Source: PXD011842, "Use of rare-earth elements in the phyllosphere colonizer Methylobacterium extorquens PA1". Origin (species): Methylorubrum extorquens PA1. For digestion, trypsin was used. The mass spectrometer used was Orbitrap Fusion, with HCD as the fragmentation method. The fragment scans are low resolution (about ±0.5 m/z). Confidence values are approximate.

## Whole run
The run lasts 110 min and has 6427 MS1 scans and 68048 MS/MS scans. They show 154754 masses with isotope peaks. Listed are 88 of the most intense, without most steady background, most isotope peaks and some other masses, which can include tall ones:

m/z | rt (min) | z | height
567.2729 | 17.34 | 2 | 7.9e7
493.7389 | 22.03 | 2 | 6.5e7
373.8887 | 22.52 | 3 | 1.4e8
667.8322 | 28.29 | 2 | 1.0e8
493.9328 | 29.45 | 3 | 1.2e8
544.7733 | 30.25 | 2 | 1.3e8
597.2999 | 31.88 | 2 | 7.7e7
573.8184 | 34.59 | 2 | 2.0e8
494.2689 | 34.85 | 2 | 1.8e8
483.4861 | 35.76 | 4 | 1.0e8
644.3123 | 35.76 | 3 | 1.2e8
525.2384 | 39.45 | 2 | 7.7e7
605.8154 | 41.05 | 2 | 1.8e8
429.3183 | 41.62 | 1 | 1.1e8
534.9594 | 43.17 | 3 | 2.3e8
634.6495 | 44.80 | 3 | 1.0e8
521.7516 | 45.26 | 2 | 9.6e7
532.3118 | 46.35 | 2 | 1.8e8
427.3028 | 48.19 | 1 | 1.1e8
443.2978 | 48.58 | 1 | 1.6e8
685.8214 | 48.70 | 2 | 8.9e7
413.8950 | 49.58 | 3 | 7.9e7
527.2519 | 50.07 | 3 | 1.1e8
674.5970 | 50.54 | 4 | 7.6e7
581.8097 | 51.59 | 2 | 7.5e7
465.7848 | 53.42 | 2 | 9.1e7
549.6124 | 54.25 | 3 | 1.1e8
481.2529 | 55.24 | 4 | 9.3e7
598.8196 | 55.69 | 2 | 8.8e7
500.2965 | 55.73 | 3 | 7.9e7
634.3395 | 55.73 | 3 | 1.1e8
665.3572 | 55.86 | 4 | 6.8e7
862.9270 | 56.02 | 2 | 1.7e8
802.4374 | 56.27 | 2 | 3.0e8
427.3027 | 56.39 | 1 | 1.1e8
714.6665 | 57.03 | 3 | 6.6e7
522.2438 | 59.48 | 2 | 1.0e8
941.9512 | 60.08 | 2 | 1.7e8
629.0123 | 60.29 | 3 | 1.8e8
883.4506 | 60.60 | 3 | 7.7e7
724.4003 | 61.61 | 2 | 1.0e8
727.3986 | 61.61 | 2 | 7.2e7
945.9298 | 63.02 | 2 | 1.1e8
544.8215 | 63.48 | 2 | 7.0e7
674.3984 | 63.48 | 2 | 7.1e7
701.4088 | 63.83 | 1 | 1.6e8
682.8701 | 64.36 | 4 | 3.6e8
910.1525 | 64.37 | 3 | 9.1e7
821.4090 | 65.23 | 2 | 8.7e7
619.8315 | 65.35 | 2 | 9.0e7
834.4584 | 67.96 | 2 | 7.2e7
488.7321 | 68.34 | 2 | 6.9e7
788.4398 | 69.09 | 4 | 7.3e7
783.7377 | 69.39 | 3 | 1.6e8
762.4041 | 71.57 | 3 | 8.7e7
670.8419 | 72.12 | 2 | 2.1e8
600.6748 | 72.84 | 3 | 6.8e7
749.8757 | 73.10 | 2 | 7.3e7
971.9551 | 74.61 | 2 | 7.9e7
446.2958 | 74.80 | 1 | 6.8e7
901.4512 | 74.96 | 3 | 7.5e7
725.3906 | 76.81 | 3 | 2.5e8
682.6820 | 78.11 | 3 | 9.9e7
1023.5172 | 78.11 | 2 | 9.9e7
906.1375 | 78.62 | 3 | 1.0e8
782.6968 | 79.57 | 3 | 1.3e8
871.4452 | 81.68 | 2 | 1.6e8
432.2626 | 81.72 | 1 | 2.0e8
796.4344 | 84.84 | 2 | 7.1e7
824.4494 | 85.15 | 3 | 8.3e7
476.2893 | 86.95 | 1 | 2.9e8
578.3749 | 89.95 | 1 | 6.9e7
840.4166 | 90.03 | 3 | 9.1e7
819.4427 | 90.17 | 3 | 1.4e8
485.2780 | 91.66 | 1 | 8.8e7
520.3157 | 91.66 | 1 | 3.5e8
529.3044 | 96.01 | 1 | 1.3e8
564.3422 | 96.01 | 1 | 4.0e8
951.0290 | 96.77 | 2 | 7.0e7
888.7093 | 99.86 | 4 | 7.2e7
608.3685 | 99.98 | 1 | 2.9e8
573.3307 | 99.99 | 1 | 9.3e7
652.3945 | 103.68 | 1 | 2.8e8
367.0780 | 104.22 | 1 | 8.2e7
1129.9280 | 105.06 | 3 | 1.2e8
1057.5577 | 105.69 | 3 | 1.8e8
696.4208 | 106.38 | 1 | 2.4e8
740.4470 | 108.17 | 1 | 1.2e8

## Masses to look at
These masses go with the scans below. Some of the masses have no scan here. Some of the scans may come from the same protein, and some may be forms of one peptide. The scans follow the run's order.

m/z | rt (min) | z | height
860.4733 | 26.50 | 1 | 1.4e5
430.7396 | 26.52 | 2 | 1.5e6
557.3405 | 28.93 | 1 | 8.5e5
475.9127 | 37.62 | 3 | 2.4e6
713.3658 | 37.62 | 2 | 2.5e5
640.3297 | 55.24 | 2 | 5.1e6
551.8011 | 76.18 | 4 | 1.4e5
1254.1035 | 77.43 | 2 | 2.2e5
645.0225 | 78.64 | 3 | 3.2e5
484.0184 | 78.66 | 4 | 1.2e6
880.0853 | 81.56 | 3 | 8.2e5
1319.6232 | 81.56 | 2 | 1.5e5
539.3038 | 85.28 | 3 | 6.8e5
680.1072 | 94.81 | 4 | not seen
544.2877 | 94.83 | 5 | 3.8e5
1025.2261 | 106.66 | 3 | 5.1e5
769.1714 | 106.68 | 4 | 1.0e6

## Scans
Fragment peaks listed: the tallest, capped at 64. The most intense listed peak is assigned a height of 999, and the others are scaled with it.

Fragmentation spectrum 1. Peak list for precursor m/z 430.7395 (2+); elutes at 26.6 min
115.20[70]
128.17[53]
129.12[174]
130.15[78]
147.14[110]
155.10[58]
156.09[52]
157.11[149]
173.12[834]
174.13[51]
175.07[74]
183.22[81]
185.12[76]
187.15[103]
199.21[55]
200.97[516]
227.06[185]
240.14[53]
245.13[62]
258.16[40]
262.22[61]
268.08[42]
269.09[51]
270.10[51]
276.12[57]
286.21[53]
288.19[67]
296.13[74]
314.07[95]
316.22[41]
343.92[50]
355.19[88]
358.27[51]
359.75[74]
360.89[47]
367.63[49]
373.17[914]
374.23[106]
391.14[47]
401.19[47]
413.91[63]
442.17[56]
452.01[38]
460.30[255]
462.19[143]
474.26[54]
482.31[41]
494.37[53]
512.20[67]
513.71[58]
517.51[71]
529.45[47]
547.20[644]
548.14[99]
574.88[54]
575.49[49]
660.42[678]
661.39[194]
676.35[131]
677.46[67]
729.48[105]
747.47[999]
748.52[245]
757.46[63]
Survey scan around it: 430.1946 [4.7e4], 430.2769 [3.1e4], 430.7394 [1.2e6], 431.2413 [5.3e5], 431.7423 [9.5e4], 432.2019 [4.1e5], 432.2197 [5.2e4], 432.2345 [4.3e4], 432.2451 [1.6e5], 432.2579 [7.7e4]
Marked peaks: [(147.14, "y1 +K"), (276.12, "y2 +E"), (373.17, "y3 +P"), (460.30, "y4 +S"), (547.20, "y5 +S"), (660.42, "y6 +I"), (747.47, "y7 +S"), (200.97, "b2 +IS"), (314.07, "b3 +I"), (401.19, "b4 +S"), (129.12, "y1-H2O"), (258.16, "y2-H2O"), (355.19, "y3-H2O"), (442.17, "y4-H2O"), (729.48, "y7-H2O"), (183.22, "b2-H2O"), (296.13, "b3-H2O"), (173.12, "a2"), (286.21, "a3"), (374.23, "y3 M+1"), (548.14, "y5 M+1"), (661.39, "y6 M+1"), (748.52, "y7 M+1")]
Proposed sequence: ISISSPEK [99%]
From: DNA-directed RNA polymerase subunit beta' (rpoC, A9W8N9, Methylorubrum extorquens)

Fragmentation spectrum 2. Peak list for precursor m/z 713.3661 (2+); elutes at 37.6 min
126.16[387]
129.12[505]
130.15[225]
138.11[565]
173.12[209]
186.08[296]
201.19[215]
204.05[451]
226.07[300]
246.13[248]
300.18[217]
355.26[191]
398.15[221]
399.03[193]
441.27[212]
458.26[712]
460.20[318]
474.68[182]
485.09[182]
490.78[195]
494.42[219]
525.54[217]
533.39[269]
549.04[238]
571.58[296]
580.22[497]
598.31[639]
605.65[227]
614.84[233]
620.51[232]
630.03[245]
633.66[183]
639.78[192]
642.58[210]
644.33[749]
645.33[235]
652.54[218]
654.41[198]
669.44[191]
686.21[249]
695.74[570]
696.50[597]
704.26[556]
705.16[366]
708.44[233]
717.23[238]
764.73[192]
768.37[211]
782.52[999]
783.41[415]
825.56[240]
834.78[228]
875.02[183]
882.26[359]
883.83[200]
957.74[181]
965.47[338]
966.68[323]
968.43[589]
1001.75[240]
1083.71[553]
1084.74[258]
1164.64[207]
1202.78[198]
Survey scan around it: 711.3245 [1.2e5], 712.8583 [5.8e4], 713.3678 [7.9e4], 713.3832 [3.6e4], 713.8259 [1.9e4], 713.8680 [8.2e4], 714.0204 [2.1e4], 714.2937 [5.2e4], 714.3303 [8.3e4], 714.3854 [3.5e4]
Marked peaks: [(458.26, "y4"), (644.33, "y6 +GE"), (1083.71, "y11"), (620.51, "y12++ +R"), (782.52, "b7"), (968.43, "b9 +GE"), (1164.64, "b11 +PV"), (441.27, "y4-NH3"), (533.39, "b10++ or y11-H2O++"), (704.26, "precursor-H2O++"), (645.33, "y6 M+1"), (783.41, "b7 M+1"), (1084.74, "y11 M+1")]
Proposed sequence: WRGLGPDGEPVSR [99%]
From: DNA-directed RNA polymerase subunit beta' (rpoC, A9W8N9, Methylorubrum extorquens)

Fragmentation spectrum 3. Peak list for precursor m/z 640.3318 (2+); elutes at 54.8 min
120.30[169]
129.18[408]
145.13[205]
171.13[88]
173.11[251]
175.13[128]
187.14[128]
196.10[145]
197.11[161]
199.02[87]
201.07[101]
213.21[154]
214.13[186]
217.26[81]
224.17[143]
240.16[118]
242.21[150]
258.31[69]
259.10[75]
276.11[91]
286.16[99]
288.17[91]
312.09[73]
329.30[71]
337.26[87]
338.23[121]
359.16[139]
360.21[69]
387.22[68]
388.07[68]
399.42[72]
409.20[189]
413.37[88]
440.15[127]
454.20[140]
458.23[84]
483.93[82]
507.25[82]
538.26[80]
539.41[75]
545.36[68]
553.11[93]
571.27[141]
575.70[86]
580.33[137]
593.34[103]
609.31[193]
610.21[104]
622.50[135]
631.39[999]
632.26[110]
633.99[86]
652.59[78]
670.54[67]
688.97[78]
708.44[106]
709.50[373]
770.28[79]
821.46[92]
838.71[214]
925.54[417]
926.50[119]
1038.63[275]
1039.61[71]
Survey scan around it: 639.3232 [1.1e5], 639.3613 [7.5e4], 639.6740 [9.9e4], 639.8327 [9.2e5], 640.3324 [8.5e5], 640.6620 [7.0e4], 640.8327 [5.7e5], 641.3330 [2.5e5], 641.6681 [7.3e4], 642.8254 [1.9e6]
Marked peaks: [(175.13, "y1 +R"), (288.17, "y2 +L"), (580.33, "y4 +EY"), (709.50, "y5 +E"), (838.71, "y6 +E"), (925.54, "y7 +S"), (1038.63, "y8 +L"), (242.21, "b2 +QL"), (571.27, "b5 +LSE"), (821.46, "y6-NH3"), (224.17, "b2-H2O"), (337.26, "b3-H2O"), (338.23, "b3-NH3"), (214.13, "a2"), (631.39, "precursor-H2O++"), (926.50, "y7 M+1"), (1039.61, "y8 M+1")]
Proposed sequence: QLLSEEEYLR [99%]
From: DNA-directed RNA polymerase subunit beta' (rpoC, A9W8N9, Methylorubrum extorquens)

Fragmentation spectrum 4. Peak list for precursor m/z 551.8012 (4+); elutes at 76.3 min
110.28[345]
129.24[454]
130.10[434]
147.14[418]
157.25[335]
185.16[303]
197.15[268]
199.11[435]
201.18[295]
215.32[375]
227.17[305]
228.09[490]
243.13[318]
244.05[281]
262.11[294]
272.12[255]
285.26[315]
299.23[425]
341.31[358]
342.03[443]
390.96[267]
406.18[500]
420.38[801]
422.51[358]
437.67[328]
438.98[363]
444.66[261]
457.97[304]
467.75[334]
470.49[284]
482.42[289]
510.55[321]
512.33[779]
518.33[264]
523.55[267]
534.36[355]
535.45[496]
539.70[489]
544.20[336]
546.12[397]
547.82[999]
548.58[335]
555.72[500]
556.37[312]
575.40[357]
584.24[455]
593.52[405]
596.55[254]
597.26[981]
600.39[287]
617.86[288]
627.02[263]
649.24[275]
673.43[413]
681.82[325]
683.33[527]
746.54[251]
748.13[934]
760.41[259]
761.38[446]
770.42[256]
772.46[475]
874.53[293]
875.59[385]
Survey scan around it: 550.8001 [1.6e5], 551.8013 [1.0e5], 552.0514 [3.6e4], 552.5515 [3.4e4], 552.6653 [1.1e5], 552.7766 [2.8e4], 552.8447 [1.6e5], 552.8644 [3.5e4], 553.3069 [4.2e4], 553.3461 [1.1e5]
Marked peaks: [(147.14, "y1 +K"), (593.52, "y4 +WFL"), (555.72, "y9++"), (627.02, "y11++ +AA"), (683.33, "y12++ +L"), (748.13, "y13++ +E"), (272.12, "b2 +DR"), (597.26, "b5 +MGH"), (299.23, "b5++"), (420.38, "b7++ +IE"), (512.33, "b9++ +LA"), (596.55, "b11++ +AP"), (681.82, "b13++ +VA"), (600.39, "b16+++ +HIW"), (649.24, "b17+++ +F"), (575.40, "y4-H2O"), (110.28, "imm. H")]
Proposed sequence: DRMGHIELAAPVAHIWFLK [99%]
From: DNA-directed RNA polymerase subunit beta' (rpoC, A9W8N9, Methylorubrum extorquens)

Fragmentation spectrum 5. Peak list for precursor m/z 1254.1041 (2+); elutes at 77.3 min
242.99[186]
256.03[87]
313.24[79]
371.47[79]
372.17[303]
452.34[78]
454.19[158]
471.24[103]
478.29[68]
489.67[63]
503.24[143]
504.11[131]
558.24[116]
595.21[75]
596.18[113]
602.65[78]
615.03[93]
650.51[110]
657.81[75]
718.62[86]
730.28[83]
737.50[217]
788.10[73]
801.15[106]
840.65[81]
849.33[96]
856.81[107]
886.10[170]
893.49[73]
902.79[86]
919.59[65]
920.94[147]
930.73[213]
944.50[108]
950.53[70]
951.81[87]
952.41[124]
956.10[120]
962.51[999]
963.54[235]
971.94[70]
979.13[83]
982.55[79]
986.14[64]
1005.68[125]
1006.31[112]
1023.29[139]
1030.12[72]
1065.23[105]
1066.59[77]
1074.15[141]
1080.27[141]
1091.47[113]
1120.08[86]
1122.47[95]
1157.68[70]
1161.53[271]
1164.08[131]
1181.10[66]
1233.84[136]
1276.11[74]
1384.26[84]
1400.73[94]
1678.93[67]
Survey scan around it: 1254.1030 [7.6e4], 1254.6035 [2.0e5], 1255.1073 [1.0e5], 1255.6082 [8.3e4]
Marked peaks: [(503.24, "y4"), (650.51, "y5 +F"), (737.50, "y6 +S"), (962.51, "y8 +PQ"), (1161.53, "y10 +AQ"), (1678.93, "y14"), (242.99, "b2 +NQ"), (372.17, "b3 +E"), (471.24, "b4 +V"), (454.19, "b4-NH3"), (944.50, "y8-H2O or y16-H2O++"), (1400.73, "b12-NH3 or y12-NH3"), (963.54, "y8 M+1")]
Proposed sequence: NQEVMNLFNQQAQPQSFDQIK [99%]
From: DNA-directed RNA polymerase subunit beta' (rpoC, A9W8N9, Methylorubrum extorquens)

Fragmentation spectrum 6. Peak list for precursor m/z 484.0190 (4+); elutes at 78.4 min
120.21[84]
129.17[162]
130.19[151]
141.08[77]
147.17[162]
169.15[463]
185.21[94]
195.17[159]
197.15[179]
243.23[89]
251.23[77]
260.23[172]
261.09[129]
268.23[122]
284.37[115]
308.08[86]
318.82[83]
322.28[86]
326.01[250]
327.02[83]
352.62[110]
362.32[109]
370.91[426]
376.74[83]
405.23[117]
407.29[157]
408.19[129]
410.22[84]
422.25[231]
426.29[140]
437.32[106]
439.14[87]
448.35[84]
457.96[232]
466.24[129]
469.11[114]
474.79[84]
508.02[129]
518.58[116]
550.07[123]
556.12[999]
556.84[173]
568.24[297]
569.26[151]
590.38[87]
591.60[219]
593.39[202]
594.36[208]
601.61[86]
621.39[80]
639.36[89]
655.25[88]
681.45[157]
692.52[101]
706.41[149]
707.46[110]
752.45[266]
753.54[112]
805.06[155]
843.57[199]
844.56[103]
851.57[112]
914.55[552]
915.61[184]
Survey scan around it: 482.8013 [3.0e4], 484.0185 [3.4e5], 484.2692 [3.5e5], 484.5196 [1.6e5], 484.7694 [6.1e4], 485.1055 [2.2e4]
Against scan 4, this peptide measures about 271.13 Da lighter. The peaks in common include scan 4's y1, y4 and y9++. Shifted by that mass, divided by the ion's charge: that scan's b9++ to 376.74 (b7++ here).
Marked peaks: [(147.17, "y1 +K"), (260.23, "y2 +L"), (407.29, "y3 +F"), (593.39, "y4 +W"), (706.41, "y5 +I"), (843.57, "y6 +H"), (914.55, "y7 +A"), (457.96, "y7++"), (556.12, "y9++ +PV"), (370.91, "y9+++"), (591.60, "y10++ +A"), (568.24, "b5"), (681.45, "b6 +L"), (752.45, "b7 +A"), (376.74, "b7++"), (129.17, "y1-H2O"), (243.23, "y2-NH3"), (120.21, "imm. F"), (753.54, "b7 M+1"), (844.56, "y6 M+1"), (915.61, "y7 M+1")]
Proposed sequence: MGHIELAAPVAHIWFLK [99%]
From: DNA-directed RNA polymerase subunit beta' (rpoC, A9W8N9, Methylorubrum extorquens)

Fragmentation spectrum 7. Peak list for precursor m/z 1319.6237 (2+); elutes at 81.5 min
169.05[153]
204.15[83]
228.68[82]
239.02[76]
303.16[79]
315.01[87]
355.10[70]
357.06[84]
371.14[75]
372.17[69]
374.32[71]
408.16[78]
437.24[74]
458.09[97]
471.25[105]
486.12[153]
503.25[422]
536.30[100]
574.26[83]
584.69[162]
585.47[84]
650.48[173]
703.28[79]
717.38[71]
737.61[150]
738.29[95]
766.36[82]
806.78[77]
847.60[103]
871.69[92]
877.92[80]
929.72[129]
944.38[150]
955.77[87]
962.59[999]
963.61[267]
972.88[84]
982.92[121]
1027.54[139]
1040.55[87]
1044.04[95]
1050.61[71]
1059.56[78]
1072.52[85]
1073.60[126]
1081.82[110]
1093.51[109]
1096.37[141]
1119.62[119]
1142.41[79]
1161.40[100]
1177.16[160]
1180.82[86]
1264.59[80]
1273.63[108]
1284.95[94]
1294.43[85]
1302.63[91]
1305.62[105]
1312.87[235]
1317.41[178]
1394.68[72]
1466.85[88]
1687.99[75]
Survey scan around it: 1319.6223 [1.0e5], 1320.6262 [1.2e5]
Against scan 5, this peptide measures about 131.04 Da heavier. The peaks in common include that scan's y5, y6 and y8. Moved by the same mass: scan 5's b2 to 374.32 (b3 here).
Marked peaks: [(650.48, "y5"), (737.61, "y6 +S"), (962.59, "y8 +PQ"), (374.32, "b3 +MNQ"), (371.14, "y3-NH3"), (1073.60, "y9-NH3"), (1059.56, "y18-H2O++"), (357.06, "b3-NH3"), (486.12, "b4-NH3"), (574.26, "a5"), (503.25, "b4 or y4"), (847.60, "b7 or y7-H2O"), (963.61, "y8 M+1")]
Proposed sequence: MNQEVMNLFNQQAQPQSFDQIK [90%]
From: DNA-directed RNA polymerase subunit beta' (rpoC, A9W8N9, Methylorubrum extorquens)

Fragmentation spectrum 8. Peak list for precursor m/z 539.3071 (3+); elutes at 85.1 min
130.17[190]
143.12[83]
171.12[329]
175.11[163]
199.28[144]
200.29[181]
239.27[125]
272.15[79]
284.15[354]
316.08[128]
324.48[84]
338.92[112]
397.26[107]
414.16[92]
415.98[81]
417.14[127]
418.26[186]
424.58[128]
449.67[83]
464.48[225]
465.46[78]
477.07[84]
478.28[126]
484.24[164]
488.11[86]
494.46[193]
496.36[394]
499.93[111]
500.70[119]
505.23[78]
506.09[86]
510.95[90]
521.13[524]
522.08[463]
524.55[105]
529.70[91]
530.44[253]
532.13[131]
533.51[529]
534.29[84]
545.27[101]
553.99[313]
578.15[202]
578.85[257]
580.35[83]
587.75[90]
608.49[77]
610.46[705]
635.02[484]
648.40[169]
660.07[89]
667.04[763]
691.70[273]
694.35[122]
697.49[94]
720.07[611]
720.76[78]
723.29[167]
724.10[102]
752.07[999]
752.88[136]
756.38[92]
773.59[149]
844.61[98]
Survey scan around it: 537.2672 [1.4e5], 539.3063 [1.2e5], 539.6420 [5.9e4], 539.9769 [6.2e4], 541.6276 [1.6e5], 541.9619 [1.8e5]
Marked peaks: [(175.11, "y1 +R"), (417.14, "y3 +LE"), (532.13, "y4 +D"), (773.59, "y6 +LK"), (844.61, "y7 +A"), (496.36, "y8++ +M[Oxidation]"), (553.99, "y9++ +D"), (610.46, "y10++ +L"), (667.04, "y11++ +L"), (752.07, "y13++ +GL"), (171.12, "b2 +IG"), (284.15, "b3 +L"), (397.26, "b4 +L"), (756.38, "y6-NH3"), (143.12, "a2"), (533.51, "precursor-H2O+++")]
Proposed sequence: IGLLLDM[Oxidation]ALKDLER [99%]
From: DNA-directed RNA polymerase subunit beta' (rpoC, A9W8N9, Methylorubrum extorquens)

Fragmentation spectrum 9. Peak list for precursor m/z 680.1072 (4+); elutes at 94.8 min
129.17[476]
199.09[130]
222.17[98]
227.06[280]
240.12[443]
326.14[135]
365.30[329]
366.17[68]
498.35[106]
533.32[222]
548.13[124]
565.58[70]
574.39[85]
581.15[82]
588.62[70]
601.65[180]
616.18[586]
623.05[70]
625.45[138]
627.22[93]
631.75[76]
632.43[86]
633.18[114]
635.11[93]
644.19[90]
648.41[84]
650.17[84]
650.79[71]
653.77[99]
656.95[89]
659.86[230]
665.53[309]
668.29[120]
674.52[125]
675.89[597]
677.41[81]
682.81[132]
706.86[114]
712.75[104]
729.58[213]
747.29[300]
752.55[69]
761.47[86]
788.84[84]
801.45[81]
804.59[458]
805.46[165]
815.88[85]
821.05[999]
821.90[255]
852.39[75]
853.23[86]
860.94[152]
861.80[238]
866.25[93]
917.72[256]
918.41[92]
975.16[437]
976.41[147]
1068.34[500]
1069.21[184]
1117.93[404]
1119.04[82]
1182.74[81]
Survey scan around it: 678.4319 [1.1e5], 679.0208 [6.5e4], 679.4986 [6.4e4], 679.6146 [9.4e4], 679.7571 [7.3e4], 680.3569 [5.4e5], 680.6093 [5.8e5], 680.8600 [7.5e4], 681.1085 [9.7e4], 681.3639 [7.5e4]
Marked peaks: [(533.32, "y4"), (632.43, "y5 +V"), (729.58, "y6 +P"), (365.30, "y6++"), (682.81, "y11++"), (747.29, "y12++ +E"), (804.59, "y13++ +D"), (860.94, "y14++ +L"), (975.16, "y16++ +DI"), (650.79, "y16+++"), (1068.34, "y17++ +W"), (1117.93, "y18++ +V"), (821.05, "y20+++ +PE"), (240.12, "b2-H2O"), (752.55, "b6-NH3"), (498.35, "y8++ or y12+++"), (866.25, "y7 or b7-H2O"), (917.72, "y15++ or b15-H2O++"), (675.89, "precursor-H2O++++")]
Proposed sequence: EKPEVWDILDEVIREHPVMLNR [98%]
From: DNA-directed RNA polymerase subunit beta' (rpoC, A9W8N9, Methylorubrum extorquens)

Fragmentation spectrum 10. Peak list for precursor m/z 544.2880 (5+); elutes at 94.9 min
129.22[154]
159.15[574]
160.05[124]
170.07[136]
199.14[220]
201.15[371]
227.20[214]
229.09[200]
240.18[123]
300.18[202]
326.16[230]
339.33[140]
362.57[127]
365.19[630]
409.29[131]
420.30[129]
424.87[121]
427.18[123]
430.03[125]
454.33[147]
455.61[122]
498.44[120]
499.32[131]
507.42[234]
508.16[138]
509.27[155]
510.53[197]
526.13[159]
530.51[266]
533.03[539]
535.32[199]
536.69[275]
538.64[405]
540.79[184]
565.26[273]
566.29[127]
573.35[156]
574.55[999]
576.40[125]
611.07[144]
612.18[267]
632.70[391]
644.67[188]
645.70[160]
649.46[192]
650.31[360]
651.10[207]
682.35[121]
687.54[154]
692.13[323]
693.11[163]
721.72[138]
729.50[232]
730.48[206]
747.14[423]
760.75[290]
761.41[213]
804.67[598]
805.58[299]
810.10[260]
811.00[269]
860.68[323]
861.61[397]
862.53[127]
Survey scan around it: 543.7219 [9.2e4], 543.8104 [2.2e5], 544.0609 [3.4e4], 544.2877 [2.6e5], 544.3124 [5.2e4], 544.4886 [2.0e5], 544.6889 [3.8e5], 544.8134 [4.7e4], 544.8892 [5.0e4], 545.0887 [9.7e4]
Same neutral mass as scan 9, in a different charge state and at about the same time. Recurring here: that scan's y6, y6++, y12++ and y13++.
Marked peaks: [(729.50, "y6"), (365.19, "y6++"), (747.14, "y12++"), (804.67, "y13++ +D"), (574.55, "y14+++ +L"), (499.32, "b8++"), (240.18, "b2-H2O"), (498.44, "y8++ or y12+++"), (159.15, "imm. W")]
Proposed sequence: EKPEVWDILDEVIREHPVMLNR [99%]
From: DNA-directed RNA polymerase subunit beta' (rpoC, A9W8N9, Methylorubrum extorquens)

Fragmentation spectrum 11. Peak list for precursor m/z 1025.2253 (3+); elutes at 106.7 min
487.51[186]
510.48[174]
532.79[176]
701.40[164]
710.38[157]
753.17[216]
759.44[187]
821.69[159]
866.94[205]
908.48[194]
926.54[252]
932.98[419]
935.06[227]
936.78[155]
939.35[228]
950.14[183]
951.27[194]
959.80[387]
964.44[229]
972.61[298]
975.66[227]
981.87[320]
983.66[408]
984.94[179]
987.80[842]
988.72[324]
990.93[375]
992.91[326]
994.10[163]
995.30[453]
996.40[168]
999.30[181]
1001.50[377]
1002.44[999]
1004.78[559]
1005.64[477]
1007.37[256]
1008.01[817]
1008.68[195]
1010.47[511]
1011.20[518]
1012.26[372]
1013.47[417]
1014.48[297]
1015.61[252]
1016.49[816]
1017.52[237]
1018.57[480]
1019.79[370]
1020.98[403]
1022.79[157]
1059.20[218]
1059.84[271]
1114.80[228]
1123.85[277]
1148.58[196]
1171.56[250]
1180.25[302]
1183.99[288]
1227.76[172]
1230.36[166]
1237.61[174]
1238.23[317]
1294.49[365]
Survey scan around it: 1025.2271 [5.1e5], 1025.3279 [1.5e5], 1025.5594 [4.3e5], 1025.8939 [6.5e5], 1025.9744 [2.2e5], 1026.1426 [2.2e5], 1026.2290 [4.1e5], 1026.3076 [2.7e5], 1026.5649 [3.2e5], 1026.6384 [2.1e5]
Marked peaks: [(701.40, "y6"), (1004.78, "y9 +TTT"), (1059.20, "y20++"), (1123.85, "y21++ +E"), (1180.25, "y22++ +L"), (1237.61, "y23++ +D"), (1294.49, "y24++ +L"), (950.14, "y26+++ +ME"), (987.80, "y27+++ +L")]
Proposed sequence: ILMELDLEGIATSLKEEIATTTSELKPK [90%]
From: DNA-directed RNA polymerase subunit beta' (rpoC, A9W8N9, Methylorubrum extorquens)

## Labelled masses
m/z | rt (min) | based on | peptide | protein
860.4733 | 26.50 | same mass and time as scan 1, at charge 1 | ISISSPEK | rpoC
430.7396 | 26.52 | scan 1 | ISISSPEK | rpoC
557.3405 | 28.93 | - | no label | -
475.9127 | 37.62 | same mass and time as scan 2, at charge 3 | WRGLGPDGEPVSR | rpoC
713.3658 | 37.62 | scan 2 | WRGLGPDGEPVSR | rpoC
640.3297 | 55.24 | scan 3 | QLLSEEEYLR | rpoC
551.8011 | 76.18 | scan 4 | DRMGHIELAAPVAHIWFLK | rpoC
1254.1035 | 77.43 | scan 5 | NQEVMNLFNQQAQPQSFDQIK | rpoC
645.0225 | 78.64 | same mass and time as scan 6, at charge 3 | MGHIELAAPVAHIWFLK | rpoC
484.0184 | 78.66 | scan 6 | MGHIELAAPVAHIWFLK | rpoC
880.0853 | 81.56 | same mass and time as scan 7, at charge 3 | MNQEVMNLFNQQAQPQSFDQIK | rpoC
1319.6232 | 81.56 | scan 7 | MNQEVMNLFNQQAQPQSFDQIK | rpoC
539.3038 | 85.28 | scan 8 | IGLLLDM[Oxidation]ALKDLER | rpoC
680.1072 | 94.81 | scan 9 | EKPEVWDILDEVIREHPVMLNR | rpoC
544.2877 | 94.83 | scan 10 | EKPEVWDILDEVIREHPVMLNR | rpoC
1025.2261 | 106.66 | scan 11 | ILMELDLEGIATSLKEEIATTTSELKPK | rpoC
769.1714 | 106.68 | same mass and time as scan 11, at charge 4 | ILMELDLEGIATSLKEEIATTTSELKPK | rpoC

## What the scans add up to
- Scans 1, 2, 3, 4, 5, 6, 7, 8, 9, 10 and 11: 10 peptides of DNA-directed RNA polymerase subunit beta' (rpoC, A9W8N9, Methylorubrum extorquens). These scans cover residues 1-30, 101-119, 125-138, 159-168, 190-217, 406-427 and 564-576 of its 1405 residues.